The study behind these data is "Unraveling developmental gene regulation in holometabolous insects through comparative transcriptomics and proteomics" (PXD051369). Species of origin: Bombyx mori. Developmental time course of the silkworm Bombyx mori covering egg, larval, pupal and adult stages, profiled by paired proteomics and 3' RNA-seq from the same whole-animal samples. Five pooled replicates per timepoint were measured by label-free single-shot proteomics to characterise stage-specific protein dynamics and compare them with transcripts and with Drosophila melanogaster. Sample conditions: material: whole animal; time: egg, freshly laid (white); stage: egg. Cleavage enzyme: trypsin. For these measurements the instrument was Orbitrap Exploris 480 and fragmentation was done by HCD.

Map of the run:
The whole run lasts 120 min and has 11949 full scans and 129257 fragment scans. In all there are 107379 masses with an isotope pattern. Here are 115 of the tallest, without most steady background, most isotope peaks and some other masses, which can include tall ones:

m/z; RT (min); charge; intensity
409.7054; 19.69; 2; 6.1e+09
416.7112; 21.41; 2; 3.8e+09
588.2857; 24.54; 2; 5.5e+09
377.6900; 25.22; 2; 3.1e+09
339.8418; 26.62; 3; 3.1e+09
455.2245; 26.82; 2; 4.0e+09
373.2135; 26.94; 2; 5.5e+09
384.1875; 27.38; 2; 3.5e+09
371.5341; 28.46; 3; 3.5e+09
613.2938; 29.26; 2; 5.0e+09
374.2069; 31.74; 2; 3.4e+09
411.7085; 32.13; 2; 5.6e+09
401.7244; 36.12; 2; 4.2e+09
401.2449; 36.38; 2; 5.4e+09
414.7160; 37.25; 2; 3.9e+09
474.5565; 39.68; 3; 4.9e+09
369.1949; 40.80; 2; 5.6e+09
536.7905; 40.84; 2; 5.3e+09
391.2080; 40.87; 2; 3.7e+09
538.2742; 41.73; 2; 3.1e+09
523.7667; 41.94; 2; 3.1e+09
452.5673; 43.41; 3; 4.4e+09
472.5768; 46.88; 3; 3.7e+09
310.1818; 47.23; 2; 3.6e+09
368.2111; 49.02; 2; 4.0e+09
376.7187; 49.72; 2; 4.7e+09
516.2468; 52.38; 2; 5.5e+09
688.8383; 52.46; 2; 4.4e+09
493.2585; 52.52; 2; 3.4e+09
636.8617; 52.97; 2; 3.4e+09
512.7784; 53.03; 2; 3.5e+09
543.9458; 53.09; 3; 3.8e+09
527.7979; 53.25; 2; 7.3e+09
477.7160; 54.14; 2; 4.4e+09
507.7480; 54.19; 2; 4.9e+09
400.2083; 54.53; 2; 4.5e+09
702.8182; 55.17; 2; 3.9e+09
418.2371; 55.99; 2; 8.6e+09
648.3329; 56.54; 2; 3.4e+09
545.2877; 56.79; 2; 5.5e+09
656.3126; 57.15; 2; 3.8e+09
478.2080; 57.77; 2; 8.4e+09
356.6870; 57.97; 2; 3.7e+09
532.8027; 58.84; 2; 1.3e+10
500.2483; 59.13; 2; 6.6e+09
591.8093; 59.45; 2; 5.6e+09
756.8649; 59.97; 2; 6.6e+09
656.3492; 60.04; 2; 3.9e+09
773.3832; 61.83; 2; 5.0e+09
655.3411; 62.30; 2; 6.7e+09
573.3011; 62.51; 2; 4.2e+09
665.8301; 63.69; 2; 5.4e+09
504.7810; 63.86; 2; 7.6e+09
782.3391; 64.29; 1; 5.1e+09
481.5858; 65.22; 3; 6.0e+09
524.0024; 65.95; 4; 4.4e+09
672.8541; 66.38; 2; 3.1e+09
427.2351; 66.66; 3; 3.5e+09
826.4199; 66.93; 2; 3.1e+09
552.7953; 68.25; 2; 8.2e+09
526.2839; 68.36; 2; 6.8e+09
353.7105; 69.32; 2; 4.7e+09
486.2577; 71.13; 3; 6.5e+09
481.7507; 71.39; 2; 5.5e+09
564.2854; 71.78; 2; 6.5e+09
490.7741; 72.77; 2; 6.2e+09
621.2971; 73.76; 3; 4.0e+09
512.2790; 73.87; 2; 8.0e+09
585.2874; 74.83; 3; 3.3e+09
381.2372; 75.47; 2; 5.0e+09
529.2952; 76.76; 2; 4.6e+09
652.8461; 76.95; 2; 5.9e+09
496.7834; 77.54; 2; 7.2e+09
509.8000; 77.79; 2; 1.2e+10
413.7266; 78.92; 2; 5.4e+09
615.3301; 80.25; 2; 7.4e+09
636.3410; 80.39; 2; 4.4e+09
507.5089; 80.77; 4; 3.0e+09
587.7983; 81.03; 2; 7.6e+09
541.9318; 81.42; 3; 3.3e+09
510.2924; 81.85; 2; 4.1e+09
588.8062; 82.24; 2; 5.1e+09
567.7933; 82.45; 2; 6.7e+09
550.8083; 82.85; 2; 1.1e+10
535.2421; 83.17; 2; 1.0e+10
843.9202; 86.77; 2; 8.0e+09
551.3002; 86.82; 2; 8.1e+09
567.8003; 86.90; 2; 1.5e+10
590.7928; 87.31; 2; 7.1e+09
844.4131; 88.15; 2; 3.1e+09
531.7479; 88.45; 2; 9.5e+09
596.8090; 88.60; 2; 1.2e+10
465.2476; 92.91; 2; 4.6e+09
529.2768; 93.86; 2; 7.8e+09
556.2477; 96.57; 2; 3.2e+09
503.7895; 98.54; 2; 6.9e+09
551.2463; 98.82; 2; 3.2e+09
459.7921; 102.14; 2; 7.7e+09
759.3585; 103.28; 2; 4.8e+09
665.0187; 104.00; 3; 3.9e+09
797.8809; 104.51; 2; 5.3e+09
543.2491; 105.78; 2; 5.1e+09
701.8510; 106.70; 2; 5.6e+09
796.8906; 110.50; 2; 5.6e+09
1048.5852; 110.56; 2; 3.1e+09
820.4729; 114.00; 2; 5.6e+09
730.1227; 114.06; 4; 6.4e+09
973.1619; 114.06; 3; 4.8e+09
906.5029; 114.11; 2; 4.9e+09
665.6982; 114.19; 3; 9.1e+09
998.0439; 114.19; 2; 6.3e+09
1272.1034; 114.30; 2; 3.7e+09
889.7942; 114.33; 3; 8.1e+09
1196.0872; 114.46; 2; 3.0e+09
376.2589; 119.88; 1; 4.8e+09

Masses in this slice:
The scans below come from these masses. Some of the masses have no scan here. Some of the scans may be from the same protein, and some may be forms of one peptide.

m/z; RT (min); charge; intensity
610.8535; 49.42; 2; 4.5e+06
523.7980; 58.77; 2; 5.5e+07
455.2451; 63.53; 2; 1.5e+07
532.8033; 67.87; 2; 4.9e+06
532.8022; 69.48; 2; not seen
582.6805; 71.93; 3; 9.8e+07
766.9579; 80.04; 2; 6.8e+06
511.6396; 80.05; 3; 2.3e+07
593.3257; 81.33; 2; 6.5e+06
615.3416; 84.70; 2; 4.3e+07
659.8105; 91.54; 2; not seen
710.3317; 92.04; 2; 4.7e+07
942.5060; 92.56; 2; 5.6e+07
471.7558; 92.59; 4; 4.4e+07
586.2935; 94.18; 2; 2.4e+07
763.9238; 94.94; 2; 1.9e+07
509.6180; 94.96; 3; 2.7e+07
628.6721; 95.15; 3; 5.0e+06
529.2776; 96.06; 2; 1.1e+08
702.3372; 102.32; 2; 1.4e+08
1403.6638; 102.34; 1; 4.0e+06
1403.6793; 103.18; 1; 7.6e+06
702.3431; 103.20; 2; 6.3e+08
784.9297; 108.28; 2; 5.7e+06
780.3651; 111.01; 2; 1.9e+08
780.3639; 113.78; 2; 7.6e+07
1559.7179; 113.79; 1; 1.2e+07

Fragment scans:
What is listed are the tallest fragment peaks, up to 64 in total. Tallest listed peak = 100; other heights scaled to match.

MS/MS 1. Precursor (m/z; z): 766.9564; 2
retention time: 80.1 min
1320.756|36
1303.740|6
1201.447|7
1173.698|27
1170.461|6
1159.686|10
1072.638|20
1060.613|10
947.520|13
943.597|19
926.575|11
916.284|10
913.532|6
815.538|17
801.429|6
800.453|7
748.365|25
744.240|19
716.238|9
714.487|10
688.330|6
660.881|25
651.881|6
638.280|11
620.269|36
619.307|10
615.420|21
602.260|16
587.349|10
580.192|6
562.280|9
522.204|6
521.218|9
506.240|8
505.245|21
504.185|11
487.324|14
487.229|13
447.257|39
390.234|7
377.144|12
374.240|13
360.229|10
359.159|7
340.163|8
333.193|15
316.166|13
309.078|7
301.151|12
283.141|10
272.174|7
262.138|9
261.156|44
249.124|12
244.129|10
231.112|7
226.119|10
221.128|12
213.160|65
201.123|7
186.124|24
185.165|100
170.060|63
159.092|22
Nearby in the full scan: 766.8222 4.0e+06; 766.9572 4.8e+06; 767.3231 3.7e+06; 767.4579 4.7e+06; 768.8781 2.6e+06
Putative peptide: VIFTEQTVKLINK
Reliability: confident, 99%
Alternatives: none in contention
Peak identities:
| m/z | ion |
|---|---|
| 185.165 | a2+ |
| 201.123 | internal TV |
| 213.160 | b2+ |
| 221.128 | internal FT-CO |
| 231.112 | internal FT-H2O |
| 244.129 | y2-NH3+ |
| 249.124 | internal FT |
| 261.156 | y2+ |
| 359.159 | internal TEQ |
| 360.229 | b3+ |
| 374.240 | y3+ |
| 487.324 | y4+ |
| 587.349 | y10++ |
| 615.420 | y5+ |
| 651.881 | y11-H2O++ |
| 660.881 | y11++ |
| 714.487 | y6+ |
| 815.538 | y7+ |
| 926.575 | y8-NH3+ |
| 943.597 | y8+ |
| 1072.638 | y9+ |
| 1159.686 | b10+ |
| 1303.740 | y11-NH3+ |
| 1320.756 | y11+ |

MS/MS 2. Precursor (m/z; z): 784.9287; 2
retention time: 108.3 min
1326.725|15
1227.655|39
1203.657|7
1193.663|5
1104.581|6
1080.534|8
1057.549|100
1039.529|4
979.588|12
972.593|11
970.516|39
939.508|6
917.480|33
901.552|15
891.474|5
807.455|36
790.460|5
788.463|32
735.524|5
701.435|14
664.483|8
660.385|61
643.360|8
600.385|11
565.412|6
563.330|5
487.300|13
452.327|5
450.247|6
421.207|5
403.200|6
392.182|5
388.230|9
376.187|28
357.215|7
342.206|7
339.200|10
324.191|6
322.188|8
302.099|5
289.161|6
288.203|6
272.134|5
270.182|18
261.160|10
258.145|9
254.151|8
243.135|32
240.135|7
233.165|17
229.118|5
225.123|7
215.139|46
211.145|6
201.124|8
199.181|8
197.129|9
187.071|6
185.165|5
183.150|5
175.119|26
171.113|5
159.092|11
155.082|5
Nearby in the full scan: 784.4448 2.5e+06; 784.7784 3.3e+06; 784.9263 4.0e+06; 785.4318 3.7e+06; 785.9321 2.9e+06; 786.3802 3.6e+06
Putative peptide: EIVK[+42.0106]SYFPIQFR
Reliability: fairly confident, 90%
Alternatives: none in contention
Peak identities:
| m/z | ion |
|---|---|
| 175.119 | y1+ |
| 183.150 | internal PI-CO |
| 211.145 | internal PI |
| 215.139 | a2+ |
| 225.123 | b2-H2O+ |
| 240.135 | internal K[+42.0106]S-H2O |
| 243.135 | b2+ |
| 258.145 | internal K[+42.0106]S |
| 270.182 | internal VK[+42.0106] |
| 322.188 | y2+ |
| 324.191 | b3-H2O+ |
| 342.206 | b3+ |
| 357.215 | internal VK[+42.0106]S |
| 403.200 | internal K[+42.0106]SY-H2O |
| 421.207 | internal K[+42.0106]SY |
| 450.247 | y3+ |
| 563.330 | y4+ |
| 643.360 | y5-NH3+ |
| 660.385 | y5+ |
| 807.455 | y6+ |
| 970.516 | y7+ |
| 1039.529 | y8-H2O+ |
| 1057.549 | y8+ |
| 1227.655 | y9+ |
| 1326.725 | y10+ |

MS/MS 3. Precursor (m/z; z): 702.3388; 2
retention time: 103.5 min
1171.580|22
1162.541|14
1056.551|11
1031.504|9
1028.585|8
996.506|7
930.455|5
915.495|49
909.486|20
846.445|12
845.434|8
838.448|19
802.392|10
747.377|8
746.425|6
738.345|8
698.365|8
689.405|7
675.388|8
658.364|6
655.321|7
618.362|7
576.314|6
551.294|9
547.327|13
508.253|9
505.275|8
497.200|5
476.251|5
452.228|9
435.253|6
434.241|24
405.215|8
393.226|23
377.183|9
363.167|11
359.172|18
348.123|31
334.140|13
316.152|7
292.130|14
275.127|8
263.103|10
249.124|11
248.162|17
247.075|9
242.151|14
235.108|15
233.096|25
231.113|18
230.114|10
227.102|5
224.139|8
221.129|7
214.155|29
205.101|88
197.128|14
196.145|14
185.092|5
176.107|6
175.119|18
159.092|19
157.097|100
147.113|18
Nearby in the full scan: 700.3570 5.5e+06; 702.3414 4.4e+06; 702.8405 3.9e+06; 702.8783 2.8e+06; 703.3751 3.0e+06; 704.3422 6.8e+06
Putative peptide: TMDFAYQLWTK
Reliability: confident, 99%
Alternatives: none in contention
Peak identities:
| m/z | ion |
|---|---|
| 147.113 | y1+ |
| 159.092 | imm(W) |
| 205.101 | a2+ |
| 233.096 | b2+ |
| 248.162 | y2+ |
| 334.140 | internal DFA |
| 348.123 | b3+ |
| 363.167 | internal AYQ |
| 405.215 | internal YQL |
| 434.241 | y3+ |
| 476.251 | internal AYQL |
| 497.200 | internal DFAY |
| 547.327 | y4+ |
| 658.364 | y5-NH3+ |
| 675.388 | y5+ |
| 838.448 | y6+ |
| 909.486 | y7+ |
| 1056.551 | y8+ |
| 1171.580 | y9+ |

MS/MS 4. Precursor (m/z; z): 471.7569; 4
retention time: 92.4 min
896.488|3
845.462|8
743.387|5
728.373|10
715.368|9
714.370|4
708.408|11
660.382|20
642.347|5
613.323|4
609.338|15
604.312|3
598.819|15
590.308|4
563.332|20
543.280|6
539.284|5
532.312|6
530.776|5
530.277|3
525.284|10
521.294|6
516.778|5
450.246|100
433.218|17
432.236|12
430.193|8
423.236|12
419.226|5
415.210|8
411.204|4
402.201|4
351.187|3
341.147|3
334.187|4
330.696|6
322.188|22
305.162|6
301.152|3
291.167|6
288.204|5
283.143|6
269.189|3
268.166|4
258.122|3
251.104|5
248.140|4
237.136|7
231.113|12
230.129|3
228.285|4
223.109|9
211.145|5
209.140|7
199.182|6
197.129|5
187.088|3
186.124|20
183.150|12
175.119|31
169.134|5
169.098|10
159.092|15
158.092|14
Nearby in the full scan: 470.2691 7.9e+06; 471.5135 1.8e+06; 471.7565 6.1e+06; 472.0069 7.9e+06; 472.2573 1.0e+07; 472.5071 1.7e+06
Relative to scan 2, the neutral mass is about 315.16 Da heavier. Shared peaks include that scan's y1+, y2+, y3+, y4+ and y5+.
Putative peptide: DGKEIVK[+57.0215]SYFPIQFR
Reliability: leaning, 70%
Alternatives: something else - doubtful, 30%
Peak identities:
| m/z | ion |
|---|---|
| 158.092 | y1-NH3+ |
| 175.119 | y1+ |
| 183.150 | internal PI-CO |
| 186.124 | internal GK |
| 211.145 | internal PI |
| 223.109 | internal SY-CO |
| 251.104 | internal SY |
| 283.143 | b3-H2O+ |
| 301.152 | b3+ |
| 305.162 | y2-NH3+ |
| 322.188 | y2+ |
| 330.696 | y5++ |
| 402.201 | a4+ |
| 430.193 | b4+ |
| 432.236 | y3-H2O+ |
| 433.218 | y3-NH3+ |
| 450.246 | y3+ |
| 530.277 | b9-H2O++ |
| 530.776 | b9-NH3++ |
| 539.284 | b9++ |
| 543.280 | b5+ |
| 563.332 | y4+ |
| 604.312 | b10-NH3++ |
| 613.323 | y9-NH3++ |
| 642.347 | b6+ |
| 660.382 | y5+ |
| 896.488 | b8-H2O+ |

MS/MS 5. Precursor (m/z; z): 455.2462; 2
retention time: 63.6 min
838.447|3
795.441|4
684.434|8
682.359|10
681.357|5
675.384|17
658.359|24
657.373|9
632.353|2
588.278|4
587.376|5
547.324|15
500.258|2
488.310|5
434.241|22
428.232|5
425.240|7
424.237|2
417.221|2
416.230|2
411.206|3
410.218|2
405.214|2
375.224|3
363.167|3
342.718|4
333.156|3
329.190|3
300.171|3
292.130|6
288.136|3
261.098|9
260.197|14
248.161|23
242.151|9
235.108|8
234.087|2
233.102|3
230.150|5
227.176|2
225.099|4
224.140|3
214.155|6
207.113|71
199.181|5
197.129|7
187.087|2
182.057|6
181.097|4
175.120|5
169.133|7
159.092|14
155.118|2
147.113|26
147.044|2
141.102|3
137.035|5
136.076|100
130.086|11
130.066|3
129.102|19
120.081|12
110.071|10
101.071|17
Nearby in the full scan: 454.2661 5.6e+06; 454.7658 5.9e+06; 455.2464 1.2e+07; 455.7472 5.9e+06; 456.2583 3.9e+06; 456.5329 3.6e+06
Relative to scan 3, the neutral mass is about 494.19 Da lighter. Recurring here: that scan's y1+, y2+, y3+, y4+, y5+ and y6+.
Putative peptide: AYQLWTK
Reliability: confident, 99%
Alternatives: none in contention
Peak identities:
| m/z | ion |
|---|---|
| 101.071 | imm(Q) |
| 129.102 | y1-H2O+ |
| 130.086 | y1-NH3+ |
| 136.076 | imm(Y) |
| 147.113 | y1+ |
| 159.092 | imm(W) |
| 207.113 | a2+ |
| 214.155 | internal QL-CO |
| 230.150 | y2-H2O+ |
| 235.108 | b2+ |
| 242.151 | internal QL |
| 248.161 | y2+ |
| 288.136 | internal WT |
| 292.130 | internal YQ |
| 300.171 | internal LW |
| 329.190 | y5-H2O++ |
| 363.167 | b3+ |
| 405.214 | internal YQL |
| 416.230 | y3-H2O+ |
| 428.232 | internal QLW |
| 434.241 | y3+ |
| 547.324 | y4+ |
| 657.373 | y5-H2O+ |
| 658.359 | y5-NH3+ |
| 675.384 | y5+ |
| 838.447 | y6+ |

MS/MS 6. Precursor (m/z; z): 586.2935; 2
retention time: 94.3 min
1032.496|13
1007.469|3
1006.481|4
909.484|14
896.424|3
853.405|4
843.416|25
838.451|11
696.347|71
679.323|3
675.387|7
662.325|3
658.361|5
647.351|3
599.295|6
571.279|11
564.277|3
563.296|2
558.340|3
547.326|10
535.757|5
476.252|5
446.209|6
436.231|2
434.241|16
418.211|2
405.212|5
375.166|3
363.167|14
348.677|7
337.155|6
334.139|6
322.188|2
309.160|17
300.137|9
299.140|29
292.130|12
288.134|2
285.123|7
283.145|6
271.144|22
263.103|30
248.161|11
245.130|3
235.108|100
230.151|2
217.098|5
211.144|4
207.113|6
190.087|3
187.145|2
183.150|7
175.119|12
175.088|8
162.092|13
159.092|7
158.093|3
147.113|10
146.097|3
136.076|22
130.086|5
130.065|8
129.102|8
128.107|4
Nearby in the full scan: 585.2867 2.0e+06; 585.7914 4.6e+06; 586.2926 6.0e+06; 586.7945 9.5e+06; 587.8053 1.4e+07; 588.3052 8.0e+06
Against scan 3, the neutral mass is about 232.09 Da lighter. Shared peaks include scan 3's y1+, y2+, y3+, y4+, y5+, y6+ and y7+.
Putative peptide: DFAYQLWTK
Reliability: confident, 99%
Alternatives: none in contention
Peak identities:
| m/z | ion |
|---|---|
| 129.102 | y1-H2O+ |
| 130.086 | y1-NH3+ |
| 136.076 | imm(Y) |
| 147.113 | y1+ |
| 159.092 | imm(W) |
| 230.151 | y2-H2O+ |
| 235.108 | a2+ |
| 248.161 | y2+ |
| 263.103 | b2+ |
| 334.139 | b3+ |
| 363.167 | internal AYQ |
| 405.212 | internal YQL |
| 434.241 | y3+ |
| 476.252 | internal AYQL |
| 547.326 | y4+ |
| 658.361 | y5-NH3+ |
| 675.387 | y5+ |
| 838.451 | y6+ |
| 909.484 | y7+ |
| 1007.469 | b8-H2O+ |

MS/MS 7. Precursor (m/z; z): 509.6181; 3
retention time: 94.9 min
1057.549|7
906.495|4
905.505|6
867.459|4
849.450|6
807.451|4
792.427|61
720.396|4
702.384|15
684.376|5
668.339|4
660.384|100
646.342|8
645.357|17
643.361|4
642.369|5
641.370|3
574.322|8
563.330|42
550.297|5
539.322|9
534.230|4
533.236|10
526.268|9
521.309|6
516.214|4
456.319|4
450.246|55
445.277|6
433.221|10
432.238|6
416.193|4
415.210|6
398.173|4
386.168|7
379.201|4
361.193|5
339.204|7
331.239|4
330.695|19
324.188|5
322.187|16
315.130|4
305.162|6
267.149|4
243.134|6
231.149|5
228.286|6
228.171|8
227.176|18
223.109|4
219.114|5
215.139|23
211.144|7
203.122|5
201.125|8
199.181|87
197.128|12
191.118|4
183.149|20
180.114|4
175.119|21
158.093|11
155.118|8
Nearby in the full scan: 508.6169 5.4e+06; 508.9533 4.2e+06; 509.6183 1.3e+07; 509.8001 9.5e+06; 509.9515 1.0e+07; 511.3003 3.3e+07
Relative to scan 2, the neutral mass is about 42.01 Da lighter. Recurring here: scan 2's b2+, y1+, y2+, y3+, y4+, y5+, y6+ and y8+.
Putative peptide: EIVKSYFPIQFR
Reliability: confident, 99%
Alternatives: none in contention
Peak identities:
| m/z | ion |
|---|---|
| 158.093 | y1-NH3+ |
| 175.119 | y1+ |
| 183.149 | internal PI-CO |
| 211.144 | internal PI |
| 215.139 | a2+ |
| 228.171 | internal VK |
| 243.134 | b2+ |
| 305.162 | y2-NH3+ |
| 322.187 | y2+ |
| 330.695 | y5++ |
| 339.204 | internal PIQ |
| 379.201 | internal KSY |
| 398.173 | internal SYF |
| 432.238 | y3-H2O+ |
| 433.221 | y3-NH3+ |
| 450.246 | y3+ |
| 526.268 | internal KSYF |
| 539.322 | b5-H2O+ |
| 563.330 | y4+ |
| 643.361 | y5-NH3+ |
| 660.384 | y5+ |
| 702.384 | b6-H2O+ |
| 720.396 | b6+ |
| 807.451 | y6+ |
| 849.450 | b7-H2O+ |
| 867.459 | b7+ |
| 1057.549 | y8+ |
Apparently also in the isolation window: LIFAENAIK/2 at m/z 509.80, with b2+ 227.176, y4+ 445.277, b5+ 574.322, y6+ 645.357, y7+ 792.427, y8+ 905.505

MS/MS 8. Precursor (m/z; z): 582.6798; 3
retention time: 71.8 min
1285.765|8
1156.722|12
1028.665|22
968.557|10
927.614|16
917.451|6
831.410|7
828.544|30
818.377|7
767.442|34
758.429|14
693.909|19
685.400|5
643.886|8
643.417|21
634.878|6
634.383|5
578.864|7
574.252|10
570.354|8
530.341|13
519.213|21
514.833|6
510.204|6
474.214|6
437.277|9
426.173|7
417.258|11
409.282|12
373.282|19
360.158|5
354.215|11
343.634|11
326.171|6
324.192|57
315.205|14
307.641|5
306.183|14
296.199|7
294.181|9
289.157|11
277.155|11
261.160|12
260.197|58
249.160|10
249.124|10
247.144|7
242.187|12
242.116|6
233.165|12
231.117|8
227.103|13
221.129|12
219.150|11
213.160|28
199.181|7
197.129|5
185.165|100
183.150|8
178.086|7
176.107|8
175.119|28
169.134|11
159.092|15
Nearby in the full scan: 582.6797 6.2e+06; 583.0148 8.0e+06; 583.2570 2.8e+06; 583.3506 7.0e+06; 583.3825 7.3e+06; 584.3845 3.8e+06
Compared with scan 1, this peptide measures about 213.12 Da heavier. Recurring here: scan 1's b2+. Moved by the same mass: that scan's y5+ to 828.544 (y6+ here), y6+ to 927.614 (y7+ here), y7+ to 1028.665 (y8+ here), y8+ to 1156.722 (y9+ here), y9+ to 1285.765 (y10+ here).
Putative peptide: VIFTEQTVK[+57.0215]LINKR
Reliability: leaning, 75%
Alternatives: something else - doubtful, 25%
Peak identities:
| m/z | ion |
|---|---|
| 175.119 | y1+ |
| 185.165 | a2+ |
| 213.160 | b2+ |
| 221.129 | internal FT-CO |
| 233.165 | internal IF-CO |
| 249.124 | internal FT |
| 261.160 | internal IF |
| 417.258 | y3+ |
| 514.833 | y8++ |
| 530.341 | y4+ |
| 570.354 | y9-NH3++ |
| 578.864 | y9++ |
| 634.383 | y10-H2O++ |
| 634.878 | y10-NH3++ |
| 685.400 | y11-NH3++ |
| 693.909 | y11++ |
| 767.442 | y12++ |
| 828.544 | y6+ |
| 927.614 | y7+ |
| 1028.665 | y8+ |
| 1156.722 | y9+ |
| 1285.765 | y10+ |

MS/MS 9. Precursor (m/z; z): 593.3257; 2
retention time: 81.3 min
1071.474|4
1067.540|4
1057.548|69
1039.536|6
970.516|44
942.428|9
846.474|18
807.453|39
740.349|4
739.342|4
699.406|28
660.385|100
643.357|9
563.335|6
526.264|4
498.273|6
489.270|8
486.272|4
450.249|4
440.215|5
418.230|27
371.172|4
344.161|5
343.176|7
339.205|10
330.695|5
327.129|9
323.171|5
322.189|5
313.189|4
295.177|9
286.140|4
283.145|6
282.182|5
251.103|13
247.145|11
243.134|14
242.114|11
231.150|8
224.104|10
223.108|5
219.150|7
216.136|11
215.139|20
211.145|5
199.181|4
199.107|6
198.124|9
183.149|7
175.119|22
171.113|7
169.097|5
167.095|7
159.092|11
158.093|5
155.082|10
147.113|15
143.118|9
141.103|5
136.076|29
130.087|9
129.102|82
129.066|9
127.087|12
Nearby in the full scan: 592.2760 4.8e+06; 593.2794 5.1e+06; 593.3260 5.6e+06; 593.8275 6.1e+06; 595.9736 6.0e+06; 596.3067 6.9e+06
Compared with scan 7, this peptide measures about 341.20 Da lighter. The peaks in common include scan 7's y1+, y2+, y3+, y4+, y5+, y5++, y6+ and y8+. Shifted by that mass: that scan's b7+ to 526.264 (b4+ here).
Putative peptide: KSYFPIQFR
Reliability: confident, 99%
Alternatives: none in contention
Peak identities:
| m/z | ion |
|---|---|
| 136.076 | imm(Y) |
| 158.093 | y1-NH3+ |
| 175.119 | y1+ |
| 183.149 | internal PI-CO |
| 198.124 | b2-H2O+ |
| 199.107 | b2-NH3+ |
| 211.145 | internal PI |
| 216.136 | b2+ |
| 223.108 | internal SY-CO |
| 251.103 | internal SY |
| 322.189 | y2+ |
| 330.695 | y5++ |
| 339.205 | internal PIQ |
| 450.249 | y3+ |
| 486.272 | internal FPIQ |
| 498.273 | a4+ |
| 526.264 | b4+ |
| 563.335 | y4+ |
| 643.357 | y5-NH3+ |
| 660.385 | y5+ |
| 807.453 | y6+ |
| 970.516 | y7+ |
| 1039.536 | y8-H2O+ |
| 1057.548 | y8+ |

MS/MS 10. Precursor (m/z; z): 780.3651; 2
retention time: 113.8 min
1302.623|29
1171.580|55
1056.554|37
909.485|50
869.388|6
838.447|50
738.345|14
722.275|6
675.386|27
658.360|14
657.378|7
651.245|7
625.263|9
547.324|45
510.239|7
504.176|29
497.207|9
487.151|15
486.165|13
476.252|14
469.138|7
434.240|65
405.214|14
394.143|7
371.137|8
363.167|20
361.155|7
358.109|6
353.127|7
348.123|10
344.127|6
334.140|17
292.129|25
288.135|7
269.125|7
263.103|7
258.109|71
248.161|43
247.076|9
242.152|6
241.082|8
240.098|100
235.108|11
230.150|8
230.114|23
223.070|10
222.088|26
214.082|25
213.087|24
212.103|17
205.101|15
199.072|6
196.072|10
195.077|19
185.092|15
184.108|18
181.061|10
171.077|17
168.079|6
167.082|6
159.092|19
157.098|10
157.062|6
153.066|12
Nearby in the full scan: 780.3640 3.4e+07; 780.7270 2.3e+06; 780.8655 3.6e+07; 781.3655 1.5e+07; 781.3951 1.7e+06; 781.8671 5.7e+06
Against scan 3, the neutral mass is about 156.05 Da heavier. Recurring here: scan 3's y2+, y3+, y4+, y5+, y6+, y7+, y8+ and y9+. Shifted by that mass: scan 3's b3+ to 504.176 (b4+ here).
Putative peptide: [+42.0106]-NTMDFAYQLWTK
Reliability: fairly confident, 85%
Alternatives: something else - doubtful, 15%
Peak identities:
| m/z | ion |
|---|---|
| 157.062 | b1+ |
| 159.092 | imm(W) |
| 230.114 | a2+ |
| 230.150 | y2-H2O+ |
| 235.108 | internal AY |
| 240.098 | b2-H2O+ |
| 241.082 | b2-NH3+ |
| 242.152 | internal QL |
| 247.076 | internal MD |
| 248.161 | y2+ |
| 258.109 | b2+ |
| 263.103 | internal DF |
| 288.135 | internal WT |
| 292.129 | internal YQ |
| 334.140 | internal DFA |
| 348.123 | internal TMD |
| 361.155 | a3+ |
| 363.167 | internal AYQ |
| 371.137 | b3-H2O+ |
| 394.143 | internal MDF |
| 405.214 | internal YQL |
| 434.240 | y3+ |
| 476.252 | internal AYQL |
| 486.165 | b4-H2O+ |
| 487.151 | b4-NH3+ |
| 497.207 | internal DFAY |
| 504.176 | b4+ |
| 510.239 | internal FAYQ |
| 547.324 | y4+ |
| 651.245 | b5+ |
| 657.378 | y5-H2O+ |
| 658.360 | y5-NH3+ |
| 675.386 | y5+ |
| 838.447 | y6+ |
| 909.485 | y7+ |
| 1056.554 | y8+ |
| 1171.580 | y9+ |
| 1302.623 | y10+ |

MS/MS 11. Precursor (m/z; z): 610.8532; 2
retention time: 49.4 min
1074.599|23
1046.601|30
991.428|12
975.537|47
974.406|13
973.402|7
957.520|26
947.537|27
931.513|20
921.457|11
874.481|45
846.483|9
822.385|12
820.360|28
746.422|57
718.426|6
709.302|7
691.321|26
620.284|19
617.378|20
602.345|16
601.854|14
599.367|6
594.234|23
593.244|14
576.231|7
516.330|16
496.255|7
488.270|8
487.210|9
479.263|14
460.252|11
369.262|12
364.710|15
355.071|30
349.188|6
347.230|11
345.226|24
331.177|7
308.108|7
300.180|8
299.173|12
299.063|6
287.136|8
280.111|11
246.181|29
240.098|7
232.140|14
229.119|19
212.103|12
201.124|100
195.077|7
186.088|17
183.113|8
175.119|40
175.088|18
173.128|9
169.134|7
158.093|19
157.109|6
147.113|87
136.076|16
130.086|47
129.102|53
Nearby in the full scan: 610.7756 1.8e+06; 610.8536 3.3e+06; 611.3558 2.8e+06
Putative peptide: RVIFTEQTVK
Reliability: confident, 99%
Alternatives: none in contention
Peak identities:
| m/z | ion |
|---|---|
| 129.102 | y1-H2O+ |
| 130.086 | y1-NH3+ |
| 147.113 | y1+ |
| 173.128 | internal TV-CO |
| 183.113 | internal TV-H2O |
| 201.124 | internal TV |
| 246.181 | y2+ |
| 347.230 | y3+ |
| 364.710 | b6-H2O++ |
| 369.262 | b3+ |
| 479.263 | b8-H2O++ |
| 488.270 | b8++ |
| 516.330 | b4+ |
| 599.367 | b5-H2O+ |
| 601.854 | p-H2O++ |
| 602.345 | p-NH3++ |
| 617.378 | b5+ |
| 718.426 | a6+ |
| 746.422 | b6+ |
| 846.483 | a7+ |
| 874.481 | b7+ |
| 947.537 | a8+ |
| 957.520 | b8-H2O+ |
| 975.537 | b8+ |
| 1046.601 | a9+ |
| 1074.599 | b9+ |

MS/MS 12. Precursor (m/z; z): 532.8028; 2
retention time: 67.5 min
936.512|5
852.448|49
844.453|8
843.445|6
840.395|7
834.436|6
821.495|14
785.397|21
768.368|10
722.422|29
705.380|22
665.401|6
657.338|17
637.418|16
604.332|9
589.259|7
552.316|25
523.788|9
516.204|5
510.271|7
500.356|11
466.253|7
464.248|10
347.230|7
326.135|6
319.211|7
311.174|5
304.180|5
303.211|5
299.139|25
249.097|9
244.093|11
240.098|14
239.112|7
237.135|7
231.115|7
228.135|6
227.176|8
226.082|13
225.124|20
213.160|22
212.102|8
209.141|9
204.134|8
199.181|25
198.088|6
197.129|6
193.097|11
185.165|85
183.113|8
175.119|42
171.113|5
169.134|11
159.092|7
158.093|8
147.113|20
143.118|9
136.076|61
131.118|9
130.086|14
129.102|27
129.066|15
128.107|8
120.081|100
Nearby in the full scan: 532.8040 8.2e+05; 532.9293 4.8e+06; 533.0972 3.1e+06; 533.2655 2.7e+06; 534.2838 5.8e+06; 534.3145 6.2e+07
Compared with scan 11, this peptide measures about 156.10 Da lighter. Recurring here: that scan's y1+ and y3+. Shifted by that mass: scan 11's b3+ to 213.160 (b2+ here).
Putative peptide: VIFTEQTVK
Reliability: confident, 99%
Alternatives: none in contention
Peak identities:
| m/z | ion |
|---|---|
| 120.081 | imm(F) |
| 129.102 | y1-H2O+ |
| 130.086 | y1-NH3+ |
| 147.113 | y1+ |
| 185.165 | a2+ |
| 213.160 | b2+ |
| 347.230 | y3+ |
| 604.332 | y5+ |
| 705.380 | y6+ |
| 834.436 | y7-H2O+ |
| 852.448 | y7+ |

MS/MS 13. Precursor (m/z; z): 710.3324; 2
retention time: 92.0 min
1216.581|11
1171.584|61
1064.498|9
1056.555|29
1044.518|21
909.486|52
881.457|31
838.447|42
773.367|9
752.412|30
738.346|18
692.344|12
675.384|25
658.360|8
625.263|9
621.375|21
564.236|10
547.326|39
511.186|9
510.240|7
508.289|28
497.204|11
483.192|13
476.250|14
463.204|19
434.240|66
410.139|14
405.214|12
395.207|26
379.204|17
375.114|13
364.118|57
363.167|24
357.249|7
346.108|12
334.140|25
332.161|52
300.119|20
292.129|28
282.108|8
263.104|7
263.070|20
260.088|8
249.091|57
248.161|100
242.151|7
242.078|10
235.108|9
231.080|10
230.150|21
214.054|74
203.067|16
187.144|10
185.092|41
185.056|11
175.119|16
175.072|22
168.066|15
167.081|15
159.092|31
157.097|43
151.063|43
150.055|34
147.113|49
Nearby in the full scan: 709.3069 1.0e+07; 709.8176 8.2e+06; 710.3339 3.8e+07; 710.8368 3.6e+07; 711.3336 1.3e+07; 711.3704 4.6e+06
Against scan 3, this peptide measures about 15.99 Da heavier. Shared peaks include scan 3's y2+, y3+, y4+, y5+, y6+, y7+, y8+ and y9+. Moved by the same mass: that scan's b3+ to 364.118.
Putative peptide: TM[+15.9949]DFAYQLWTK
Reliability: confident, 99%
Alternatives: none in contention
Peak identities:
| m/z | ion |
|---|---|
| 147.113 | y1+ |
| 159.092 | imm(W) |
| 185.092 | b2-CH4SO+ |
| 230.150 | y2-H2O+ |
| 231.080 | b2-H2O+ |
| 235.108 | internal AY |
| 242.151 | internal QL |
| 248.161 | y2+ |
| 249.091 | b2+ |
| 263.070 | internal M[+15.9949]D |
| 263.104 | internal DF |
| 292.129 | internal YQ |
| 300.119 | b3-CH4SO+ |
| 334.140 | internal DFA |
| 346.108 | b3-H2O+ |
| 363.167 | internal AYQ |
| 364.118 | b3+ |
| 405.214 | internal YQL |
| 410.139 | internal M[+15.9949]DF |
| 434.240 | y3+ |
| 476.250 | internal AYQL |
| 483.192 | a4+ |
| 497.204 | internal DFAY |
| 511.186 | b4+ |
| 547.326 | y4+ |
| 658.360 | y5-NH3+ |
| 675.384 | y5+ |
| 838.447 | y6+ |
| 909.486 | y7+ |
| 1056.555 | y8+ |
| 1171.584 | y9+ |

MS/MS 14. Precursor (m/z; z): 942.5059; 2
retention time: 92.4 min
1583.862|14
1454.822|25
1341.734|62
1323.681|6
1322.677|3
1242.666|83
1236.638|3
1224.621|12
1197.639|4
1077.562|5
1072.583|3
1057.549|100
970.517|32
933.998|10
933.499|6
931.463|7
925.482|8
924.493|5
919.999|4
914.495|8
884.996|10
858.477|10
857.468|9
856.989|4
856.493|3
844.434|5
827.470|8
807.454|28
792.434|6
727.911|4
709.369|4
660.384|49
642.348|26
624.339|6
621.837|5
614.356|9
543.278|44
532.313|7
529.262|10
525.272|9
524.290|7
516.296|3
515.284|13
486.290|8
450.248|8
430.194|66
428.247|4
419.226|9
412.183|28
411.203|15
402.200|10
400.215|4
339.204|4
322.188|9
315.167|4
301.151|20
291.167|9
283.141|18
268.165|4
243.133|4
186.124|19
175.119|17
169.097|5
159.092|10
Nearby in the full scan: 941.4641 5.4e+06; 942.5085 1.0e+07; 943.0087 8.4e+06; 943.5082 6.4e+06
Relative to scan 7, the neutral mass is about 357.16 Da heavier. Shared peaks include that scan's y1+, y2+, y3+, y5+, y6+ and y8+. Shifted by that mass: scan 7's b6+ to 1077.562 (b9+ here), b7+ to 1224.621 (b10+ here).
Putative peptide: DGKEIVK[+57.0215]SYFPIQFR
Reliability: fairly confident, 90%
Alternatives: none in contention
Peak identities:
| m/z | ion |
|---|---|
| 175.119 | y1+ |
| 186.124 | internal GK |
| 243.133 | internal EI |
| 283.141 | b3-H2O+ |
| 301.151 | b3+ |
| 315.167 | internal GKE |
| 322.188 | y2+ |
| 339.204 | internal PIQ |
| 402.200 | a4+ |
| 412.183 | b4-H2O+ |
| 430.194 | b4+ |
| 450.248 | y3+ |
| 515.284 | a5+ |
| 525.272 | b5-H2O+ |
| 543.278 | b5+ |
| 614.356 | a6+ |
| 621.837 | y9++ |
| 624.339 | b6-H2O+ |
| 642.348 | b6+ |
| 660.384 | y5+ |
| 709.369 | b12-NH3++ |
| 727.911 | y11++ |
| 792.434 | y12++ |
| 807.454 | y6+ |
| 827.470 | b7+ |
| 884.996 | y14++ |
| 914.495 | b8+ |
| 933.499 | p-H2O++ |
| 933.998 | p-NH3++ |
| 970.517 | y7+ |
| 1057.549 | y8+ |
| 1077.562 | b9+ |
| 1224.621 | b10+ |
| 1242.666 | y9+ |
| 1341.734 | y10+ |
| 1454.822 | y11+ |
| 1583.862 | y12+ |

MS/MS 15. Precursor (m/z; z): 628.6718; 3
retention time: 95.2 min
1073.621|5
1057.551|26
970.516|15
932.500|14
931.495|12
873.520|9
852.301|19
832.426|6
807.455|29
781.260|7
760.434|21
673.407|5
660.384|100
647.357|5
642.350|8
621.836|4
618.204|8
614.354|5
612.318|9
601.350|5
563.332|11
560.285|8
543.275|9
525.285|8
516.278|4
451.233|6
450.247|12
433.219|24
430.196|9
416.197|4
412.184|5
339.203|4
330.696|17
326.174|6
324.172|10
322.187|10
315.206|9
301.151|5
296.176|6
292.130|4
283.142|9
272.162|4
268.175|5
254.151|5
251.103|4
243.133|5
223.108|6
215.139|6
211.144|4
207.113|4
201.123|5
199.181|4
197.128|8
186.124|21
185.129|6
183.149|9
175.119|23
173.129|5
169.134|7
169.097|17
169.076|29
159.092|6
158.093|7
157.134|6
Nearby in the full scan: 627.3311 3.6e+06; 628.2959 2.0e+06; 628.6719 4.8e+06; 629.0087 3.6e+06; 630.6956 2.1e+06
The same neutral mass as scan 14, at another charge, but 3 min later. Shared peaks include scan 14's y1+, y2+, y3+, y5+, y6+, y7+, y8+ and y9++.
Putative peptide: DGKEIVK[+57.0215]SYFPIQFR
Reliability: fairly confident, 90%
Alternatives: none in contention
Peak identities:
| m/z | ion |
|---|---|
| 158.093 | y1-NH3+ |
| 175.119 | y1+ |
| 183.149 | internal PI-CO |
| 186.124 | internal GK |
| 211.144 | internal PI |
| 215.139 | internal EI-CO |
| 223.108 | internal SY-CO |
| 243.133 | internal EI |
| 251.103 | internal SY |
| 283.142 | b3-H2O+ |
| 301.151 | b3+ |
| 322.187 | y2+ |
| 330.696 | y5++ |
| 339.203 | internal PIQ |
| 412.184 | b4-H2O+ |
| 430.196 | b4+ |
| 433.219 | y3-NH3+ |
| 450.247 | y3+ |
| 543.275 | b5+ |
| 563.332 | y4+ |
| 614.354 | a6+ |
| 621.836 | y9++ |
| 642.350 | b6+ |
| 660.384 | y5+ |
| 807.455 | y6+ |
| 970.516 | y7+ |
| 1057.551 | y8+ |

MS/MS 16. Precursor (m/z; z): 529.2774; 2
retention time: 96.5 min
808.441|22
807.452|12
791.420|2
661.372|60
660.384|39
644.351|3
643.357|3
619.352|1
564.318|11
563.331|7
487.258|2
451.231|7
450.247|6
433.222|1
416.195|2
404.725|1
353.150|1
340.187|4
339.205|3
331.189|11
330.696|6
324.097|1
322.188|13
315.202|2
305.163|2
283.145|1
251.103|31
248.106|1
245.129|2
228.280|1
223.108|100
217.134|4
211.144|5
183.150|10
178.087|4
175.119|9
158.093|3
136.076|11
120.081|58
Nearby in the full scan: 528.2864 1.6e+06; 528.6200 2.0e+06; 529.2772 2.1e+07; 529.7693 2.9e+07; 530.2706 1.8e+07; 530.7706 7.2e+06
Compared with scan 9, the neutral mass is about 128.10 Da lighter. Shared peaks include that scan's y1+, y2+, y3+, y4+, y5+, y5++ and y6+.
Putative peptide: SYFPIQFR
Reliability: confident, 99%
Alternatives: none in contention
Peak identities:
| m/z | ion |
|---|---|
| 120.081 | imm(F) |
| 136.076 | imm(Y) |
| 158.093 | y1-NH3+ |
| 175.119 | y1+ |
| 183.150 | internal PI-CO |
| 211.144 | internal PI |
| 217.134 | internal FP-CO |
| 223.108 | a2+ |
| 245.129 | internal FP |
| 251.103 | b2+ |
| 305.163 | y2-NH3+ |
| 322.188 | y2+ |
| 330.696 | y5++ |
| 339.205 | internal PIQ |
| 433.222 | y3-NH3+ |
| 450.247 | y3+ |
| 563.331 | y4+ |
| 643.357 | y5-NH3+ |
| 660.384 | y5+ |
| 807.452 | y6+ |

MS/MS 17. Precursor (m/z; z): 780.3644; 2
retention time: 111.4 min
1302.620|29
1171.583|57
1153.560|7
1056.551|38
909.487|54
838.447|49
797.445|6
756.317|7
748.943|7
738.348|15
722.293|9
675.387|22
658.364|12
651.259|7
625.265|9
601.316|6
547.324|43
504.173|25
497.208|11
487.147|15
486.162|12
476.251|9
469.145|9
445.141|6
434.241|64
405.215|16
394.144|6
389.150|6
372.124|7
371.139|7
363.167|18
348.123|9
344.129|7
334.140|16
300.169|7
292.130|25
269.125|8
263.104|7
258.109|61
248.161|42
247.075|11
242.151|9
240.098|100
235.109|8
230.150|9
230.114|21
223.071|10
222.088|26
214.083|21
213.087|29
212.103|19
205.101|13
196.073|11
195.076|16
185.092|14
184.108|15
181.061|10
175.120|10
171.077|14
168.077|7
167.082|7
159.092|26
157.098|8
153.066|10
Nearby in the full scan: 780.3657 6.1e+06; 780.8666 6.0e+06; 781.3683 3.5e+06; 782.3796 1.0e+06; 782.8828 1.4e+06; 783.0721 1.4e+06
The same precursor as scan 10, but 2 min earlier. Recurring here: scan 10's y3+, y4+, y5+, y6+, y7+, y8+, y9+ and y10+.
Putative peptide: [+42.0106]-NTMDFAYQLWTK
Reliability: leaning, 80%
Alternatives: something else - doubtful, 20%
Peak identities:
| m/z | ion |
|---|---|
| 159.092 | imm(W) |
| 230.114 | a2+ |
| 230.150 | y2-H2O+ |
| 235.109 | internal AY |
| 240.098 | b2-H2O+ |
| 242.151 | internal QL |
| 247.075 | internal MD |
| 248.161 | y2+ |
| 258.109 | b2+ |
| 263.104 | internal DF |
| 292.130 | internal YQ |
| 300.169 | internal LW |
| 334.140 | internal DFA |
| 348.123 | internal TMD |
| 363.167 | internal AYQ |
| 371.139 | b3-H2O+ |
| 372.124 | b3-NH3+ |
| 389.150 | b3+ |
| 394.144 | internal MDF |
| 405.215 | internal YQL |
| 434.241 | y3+ |
| 476.251 | internal AYQL |
| 486.162 | b4-H2O+ |
| 487.147 | b4-NH3+ |
| 497.208 | internal DFAY |
| 504.173 | b4+ |
| 547.324 | y4+ |
| 658.364 | y5-NH3+ |
| 675.387 | y5+ |
| 838.447 | y6+ |
| 909.487 | y7+ |
| 1056.551 | y8+ |
| 1153.560 | y9-H2O+ |
| 1171.583 | y9+ |
| 1302.620 | y10+ |

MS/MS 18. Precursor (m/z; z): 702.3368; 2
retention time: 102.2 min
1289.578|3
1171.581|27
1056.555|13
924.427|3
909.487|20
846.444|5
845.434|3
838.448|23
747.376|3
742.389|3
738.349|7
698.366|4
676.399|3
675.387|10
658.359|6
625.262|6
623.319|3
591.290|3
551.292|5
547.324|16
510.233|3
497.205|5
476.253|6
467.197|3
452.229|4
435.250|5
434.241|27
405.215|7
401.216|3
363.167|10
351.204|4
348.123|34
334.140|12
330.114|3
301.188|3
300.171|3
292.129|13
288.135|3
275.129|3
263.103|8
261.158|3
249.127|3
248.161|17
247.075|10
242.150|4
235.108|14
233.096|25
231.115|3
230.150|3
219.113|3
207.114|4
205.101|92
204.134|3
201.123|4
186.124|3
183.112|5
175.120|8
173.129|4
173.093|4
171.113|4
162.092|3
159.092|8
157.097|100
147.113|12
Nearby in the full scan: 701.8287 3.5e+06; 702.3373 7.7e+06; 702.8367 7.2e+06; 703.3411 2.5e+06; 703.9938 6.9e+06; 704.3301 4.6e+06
The same precursor as scan 3. The peaks in common include that scan's y2+, y3+, y4+, y5+, y6+, y7+, y8+ and y9+.
Putative peptide: TMDFAYQLWTK
Reliability: confident, 99%
Alternatives: none in contention
Peak identities:
| m/z | ion |
|---|---|
| 147.113 | y1+ |
| 159.092 | imm(W) |
| 205.101 | a2+ |
| 207.114 | internal AY-CO |
| 219.113 | internal FA |
| 230.150 | y2-H2O+ |
| 233.096 | b2+ |
| 235.108 | internal AY |
| 242.150 | internal QL |
| 247.075 | internal MD |
| 248.161 | y2+ |
| 263.103 | internal DF |
| 288.135 | internal WT |
| 292.129 | internal YQ |
| 300.171 | internal LW |
| 330.114 | b3-H2O+ |
| 334.140 | internal DFA |
| 348.123 | b3+ |
| 363.167 | internal AYQ |
| 405.215 | internal YQL |
| 434.241 | y3+ |
| 476.253 | internal AYQL |
| 497.205 | internal DFAY |
| 510.233 | internal FAYQ |
| 547.324 | y4+ |
| 591.290 | internal YQLW |
| 658.359 | y5-NH3+ |
| 675.387 | y5+ |
| 838.448 | y6+ |
| 909.487 | y7+ |
| 1056.555 | y8+ |
| 1171.581 | y9+ |

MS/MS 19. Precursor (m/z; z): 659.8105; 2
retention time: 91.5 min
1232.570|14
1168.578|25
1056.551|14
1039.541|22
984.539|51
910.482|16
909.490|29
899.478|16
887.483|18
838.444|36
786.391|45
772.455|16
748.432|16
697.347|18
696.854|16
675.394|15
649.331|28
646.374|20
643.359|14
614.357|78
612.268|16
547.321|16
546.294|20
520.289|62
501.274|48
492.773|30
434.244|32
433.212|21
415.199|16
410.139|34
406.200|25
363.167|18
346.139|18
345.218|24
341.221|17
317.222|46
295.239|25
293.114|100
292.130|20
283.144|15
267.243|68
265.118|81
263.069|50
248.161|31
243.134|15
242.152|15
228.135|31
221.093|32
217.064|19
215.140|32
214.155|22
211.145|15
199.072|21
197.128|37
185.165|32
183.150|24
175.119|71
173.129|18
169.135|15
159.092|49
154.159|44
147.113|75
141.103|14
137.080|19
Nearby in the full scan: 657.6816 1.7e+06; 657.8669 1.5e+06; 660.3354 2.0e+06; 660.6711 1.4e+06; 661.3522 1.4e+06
Against scan 13, the neutral mass is about 101.04 Da lighter. Shared peaks include that scan's y1+, y2+, y3+, y4+, y5+, y6+, y7+ and y8+. Shifted by that mass: scan 13's b3+ to 263.069 (b2+ here), b4+ to 410.139 (b3+ here).
Putative peptide: M[+15.9949]DFAYQLWTK
Reliability: confident, 99%
Alternatives: none in contention
Peak identities:
| m/z | ion |
|---|---|
| 147.113 | y1+ |
| 159.092 | imm(W) |
| 199.072 | b2-CH4SO+ |
| 248.161 | y2+ |
| 263.069 | b2+ |
| 346.139 | b3-CH4SO+ |
| 363.167 | internal AYQ |
| 410.139 | b3+ |
| 434.244 | y3+ |
| 547.321 | y4+ |
| 675.394 | y5+ |
| 838.444 | y6+ |
| 909.490 | y7+ |
| 1039.541 | y8-NH3+ |
| 1056.551 | y8+ |

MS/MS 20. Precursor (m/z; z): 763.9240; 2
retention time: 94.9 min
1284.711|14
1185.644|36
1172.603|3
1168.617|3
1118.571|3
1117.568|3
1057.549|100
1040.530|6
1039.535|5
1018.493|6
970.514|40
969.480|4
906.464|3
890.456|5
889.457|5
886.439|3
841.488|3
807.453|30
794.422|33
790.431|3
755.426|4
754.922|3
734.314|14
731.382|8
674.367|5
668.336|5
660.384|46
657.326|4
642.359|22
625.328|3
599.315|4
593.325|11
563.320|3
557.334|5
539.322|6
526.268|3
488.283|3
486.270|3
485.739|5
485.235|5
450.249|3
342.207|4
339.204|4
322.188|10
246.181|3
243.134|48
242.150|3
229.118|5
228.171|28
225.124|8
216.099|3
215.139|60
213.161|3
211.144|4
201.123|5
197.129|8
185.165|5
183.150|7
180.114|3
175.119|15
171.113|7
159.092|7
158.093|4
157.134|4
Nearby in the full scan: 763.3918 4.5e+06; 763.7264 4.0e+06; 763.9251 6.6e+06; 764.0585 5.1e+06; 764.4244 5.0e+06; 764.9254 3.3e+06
Same neutral mass as scan 7, at another charge and at about the same time. Recurring here: that scan's b2+, y1+, y2+, y3+, y5+, y6+ and y8+.
Putative peptide: EIVKSYFPIQFR
Reliability: confident, 99%
Alternatives: none in contention
Peak identities:
| m/z | ion |
|---|---|
| 158.093 | y1-NH3+ |
| 175.119 | y1+ |
| 185.165 | internal IV-CO |
| 213.161 | internal IV |
| 215.139 | a2+ |
| 225.124 | b2-H2O+ |
| 228.171 | internal VK |
| 242.150 | internal IQ |
| 243.134 | b2+ |
| 322.188 | y2+ |
| 339.204 | internal PIQ |
| 342.207 | b3+ |
| 450.249 | y3+ |
| 486.270 | internal FPIQ |
| 526.268 | internal KSYF |
| 539.322 | b5-H2O+ |
| 557.334 | b5+ |
| 593.325 | y9++ |
| 660.384 | y5+ |
| 754.922 | p-H2O++ |
| 755.426 | p-H2O++ isotope |
| 790.431 | y6-NH3+ |
| 807.453 | y6+ |
| 970.514 | y7+ |
| 1039.535 | y8-H2O+ |
| 1040.530 | y8-NH3+ |
| 1057.549 | y8+ |
| 1168.617 | y9-NH3+ |
| 1185.644 | y9+ |
| 1284.711 | y10+ |
Apparently also in the isolation window: IPYPADTQTALVESQWNQVK/3 at m/z 763.39, with b2+ 211.144, y2+ 246.181, y4+ 488.283, b6+ 657.326, y5+ 674.367, y7+ 889.457, y8+ 1018.493, y9+ 1117.568

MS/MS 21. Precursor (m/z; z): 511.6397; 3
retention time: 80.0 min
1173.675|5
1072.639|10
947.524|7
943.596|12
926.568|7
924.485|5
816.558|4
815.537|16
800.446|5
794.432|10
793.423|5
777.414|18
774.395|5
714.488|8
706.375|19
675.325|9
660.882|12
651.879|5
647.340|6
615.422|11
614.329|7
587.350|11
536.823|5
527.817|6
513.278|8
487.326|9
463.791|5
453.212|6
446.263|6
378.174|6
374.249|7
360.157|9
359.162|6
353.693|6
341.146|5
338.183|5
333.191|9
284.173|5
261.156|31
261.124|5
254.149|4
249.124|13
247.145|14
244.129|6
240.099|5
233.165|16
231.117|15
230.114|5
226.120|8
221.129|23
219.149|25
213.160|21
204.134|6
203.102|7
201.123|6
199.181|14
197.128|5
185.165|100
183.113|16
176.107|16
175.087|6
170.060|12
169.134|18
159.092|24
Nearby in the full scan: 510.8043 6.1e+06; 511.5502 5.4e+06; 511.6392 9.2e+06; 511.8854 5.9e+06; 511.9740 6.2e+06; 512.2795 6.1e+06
Same neutral mass as scan 1, at another charge and at about the same time. Recurring here: that scan's y4+, y5+, y6+, y7+, y8+, y9+, y10++ and y11++.
Putative peptide: VIFTEQTVKLINK
Reliability: confident, 99%
Alternatives: none in contention
Peak identities:
| m/z | ion |
|---|---|
| 185.165 | a2+ |
| 213.160 | b2+ |
| 244.129 | y2-NH3+ |
| 261.156 | y2+ |
| 463.791 | y8-NH3++ |
| 487.326 | y4+ |
| 527.817 | y9-H2O++ |
| 536.823 | y9++ |
| 587.350 | y10++ |
| 615.422 | y5+ |
| 651.879 | y11-H2O++ |
| 660.882 | y11++ |
| 714.488 | y6+ |
| 815.537 | y7+ |
| 926.568 | y8-NH3+ |
| 943.596 | y8+ |
| 1072.639 | y9+ |
Apparently also in the isolation window: VFAPYLEGK/2 at m/z 512.28, with y2+ 204.134, b2+ 247.145, y4+ 446.263, y6+ 706.375, y7+ 777.414, y8+ 924.485

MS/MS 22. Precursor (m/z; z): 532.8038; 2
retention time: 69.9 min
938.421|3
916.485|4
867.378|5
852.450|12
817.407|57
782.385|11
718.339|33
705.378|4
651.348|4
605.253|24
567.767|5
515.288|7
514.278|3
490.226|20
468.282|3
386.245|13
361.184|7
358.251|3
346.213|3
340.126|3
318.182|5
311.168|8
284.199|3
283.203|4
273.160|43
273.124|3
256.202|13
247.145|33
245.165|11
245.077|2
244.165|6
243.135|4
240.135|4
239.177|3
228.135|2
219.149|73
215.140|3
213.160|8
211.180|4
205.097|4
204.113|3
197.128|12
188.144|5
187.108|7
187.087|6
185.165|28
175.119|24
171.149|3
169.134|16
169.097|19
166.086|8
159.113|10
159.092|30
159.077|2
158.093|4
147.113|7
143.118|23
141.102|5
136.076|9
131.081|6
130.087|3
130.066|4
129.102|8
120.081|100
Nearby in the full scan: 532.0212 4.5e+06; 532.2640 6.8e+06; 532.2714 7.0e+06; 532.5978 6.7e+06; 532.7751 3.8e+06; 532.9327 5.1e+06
The same precursor as scan 12, but 2 min later. Shared peaks include scan 12's b2+, y1+, y6+ and y7+.
Putative peptide: VIFTEQTVK
Reliability: fairly confident, 90%
Alternatives: none in contention
Peak identities:
| m/z | ion |
|---|---|
| 120.081 | imm(F) |
| 129.102 | y1-H2O+ |
| 130.087 | y1-NH3+ |
| 147.113 | y1+ |
| 185.165 | a2+ |
| 213.160 | b2+ |
| 705.378 | y6+ |
| 852.450 | y7+ |
Apparently also in the isolation window: FVVLDEADR/2 at m/z 532.27, with y1+ 175.119, b2+ 247.145, b3+ 346.213, y3+ 361.184, y4+ 490.226, y5+ 605.253, y6+ 718.339, y7+ 817.407

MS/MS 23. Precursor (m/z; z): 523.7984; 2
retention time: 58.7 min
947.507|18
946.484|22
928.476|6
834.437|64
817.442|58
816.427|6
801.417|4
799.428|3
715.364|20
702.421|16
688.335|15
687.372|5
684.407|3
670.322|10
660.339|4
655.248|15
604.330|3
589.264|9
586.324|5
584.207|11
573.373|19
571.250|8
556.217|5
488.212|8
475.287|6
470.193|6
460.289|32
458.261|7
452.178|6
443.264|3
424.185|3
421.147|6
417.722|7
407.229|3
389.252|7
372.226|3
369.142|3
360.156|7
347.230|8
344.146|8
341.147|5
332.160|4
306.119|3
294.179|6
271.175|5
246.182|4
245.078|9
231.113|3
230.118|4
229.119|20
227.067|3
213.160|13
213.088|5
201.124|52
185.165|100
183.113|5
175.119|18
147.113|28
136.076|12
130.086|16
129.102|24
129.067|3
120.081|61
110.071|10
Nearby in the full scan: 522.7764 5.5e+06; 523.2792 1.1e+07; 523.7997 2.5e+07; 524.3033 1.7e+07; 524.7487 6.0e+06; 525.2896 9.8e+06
Compared with scan 12, this peptide measures about 18.01 Da lighter. Recurring here: that scan's b2+, y1+, y3+ and y5+. Moved by the same mass: scan 12's y6+ to 687.372, y7+ to 834.437.
Putative peptide: VIFT[-18.0106]EQTVK
Reliability: leaning, 75%
Alternatives: VIFTE[-18.0106]QTVK - doubtful, 10%
Peak identities (top candidate):
| m/z | ion |
|---|---|
| 120.081 | imm(F) |
| 129.102 | y1-H2O+ |
| 130.086 | y1-NH3+ |
| 147.113 | y1+ |
| 183.113 | internal TV-H2O |
| 185.165 | a2+ |
| 201.124 | internal TV |
| 213.088 | internal T[-18.0106]E |
| 213.160 | b2+ |
| 231.113 | internal FT[-18.0106] |
| 246.182 | y2+ |
| 341.147 | internal T[-18.0106]EQ |
| 347.230 | y3+ |
| 360.156 | internal FT[-18.0106]E |
| 417.722 | y7++ |
| 443.264 | b4+ |
| 458.261 | y4-NH3+ |
| 475.287 | y4+ |
| 488.212 | internal FT[-18.0106]EQ |
| 586.324 | y5-H2O+ |
| 604.330 | y5+ |
| 687.372 | y6+ |
| 801.417 | b7+ |
| 816.427 | y7-H2O+ |
| 834.437 | y7+ |

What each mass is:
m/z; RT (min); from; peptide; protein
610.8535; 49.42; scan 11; RVIFTEQTVK; Low molecular mass lipoprotein PBMHP-6 (P09334)
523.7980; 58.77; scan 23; VIFT[-18.0106]EQTVK (site uncertain); Low molecular mass lipoprotein PBMHP-6 (P09334)
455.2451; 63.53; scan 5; AYQLWTK; Low molecular mass lipoprotein PBMHP-6 (P09334)
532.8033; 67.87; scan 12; VIFTEQTVK; Low molecular mass lipoprotein PBMHP-6 (P09334)
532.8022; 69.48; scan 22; VIFTEQTVK; Low molecular mass lipoprotein PBMHP-6 (P09334)
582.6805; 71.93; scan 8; VIFTEQTVK[+57.0215]LINKR (uncertain); Low molecular mass lipoprotein PBMHP-6 (P09334), if the peptide is right
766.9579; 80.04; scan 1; VIFTEQTVKLINK; Low molecular mass lipoprotein PBMHP-6 (P09334)
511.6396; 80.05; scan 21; VIFTEQTVKLINK; Low molecular mass lipoprotein PBMHP-6 (P09334)
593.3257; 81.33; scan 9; KSYFPIQFR; Low molecular mass lipoprotein PBMHP-6 (P09334)
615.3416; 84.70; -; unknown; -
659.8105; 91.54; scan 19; M[+15.9949]DFAYQLWTK; Low molecular mass lipoprotein PBMHP-6 (P09334)
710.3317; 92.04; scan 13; TM[+15.9949]DFAYQLWTK; Low molecular mass lipoprotein PBMHP-6 (P09334)
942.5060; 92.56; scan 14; DGKEIVK[+57.0215]SYFPIQFR; Low molecular mass lipoprotein PBMHP-6 (P09334)
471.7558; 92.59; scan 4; DGKEIVK[+57.0215]SYFPIQFR (uncertain); Low molecular mass lipoprotein PBMHP-6 (P09334), if the peptide is right
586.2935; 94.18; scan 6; DFAYQLWTK; Low molecular mass lipoprotein PBMHP-6 (P09334)
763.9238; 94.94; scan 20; EIVKSYFPIQFR; Low molecular mass lipoprotein PBMHP-6 (P09334)
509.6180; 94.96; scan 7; EIVKSYFPIQFR; Low molecular mass lipoprotein PBMHP-6 (P09334)
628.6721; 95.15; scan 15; DGKEIVK[+57.0215]SYFPIQFR; Low molecular mass lipoprotein PBMHP-6 (P09334)
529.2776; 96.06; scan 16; SYFPIQFR; Low molecular mass lipoprotein PBMHP-6 (P09334)
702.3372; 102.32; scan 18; TMDFAYQLWTK; Low molecular mass lipoprotein PBMHP-6 (P09334)
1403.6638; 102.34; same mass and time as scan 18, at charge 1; TMDFAYQLWTK; Low molecular mass lipoprotein PBMHP-6 (P09334)
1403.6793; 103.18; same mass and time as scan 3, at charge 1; TMDFAYQLWTK; Low molecular mass lipoprotein PBMHP-6 (P09334)
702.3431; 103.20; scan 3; TMDFAYQLWTK; Low molecular mass lipoprotein PBMHP-6 (P09334)
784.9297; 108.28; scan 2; EIVK[+42.0106]SYFPIQFR; Low molecular mass lipoprotein PBMHP-6 (P09334)
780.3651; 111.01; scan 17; [+42.0106]-NTMDFAYQLWTK (uncertain); Low molecular mass lipoprotein PBMHP-6 (P09334), if the peptide is right
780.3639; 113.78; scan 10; [+42.0106]-NTMDFAYQLWTK; Low molecular mass lipoprotein PBMHP-6 (P09334)
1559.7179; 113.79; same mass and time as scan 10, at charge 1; [+42.0106]-NTMDFAYQLWTK; Low molecular mass lipoprotein PBMHP-6 (P09334)

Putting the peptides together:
- Scans 1, 2, 3, 5, 6, 7, 9, 10, 11, 12, 13, 14, 15, 16, 18, 19, 20, 21, 22 and 23: 12 peptides of Low molecular mass lipoprotein PBMHP-6 (P09334). These scans cover residues 75-114 of its 256 residues. Scans 4, 8 and 17 may belong here too.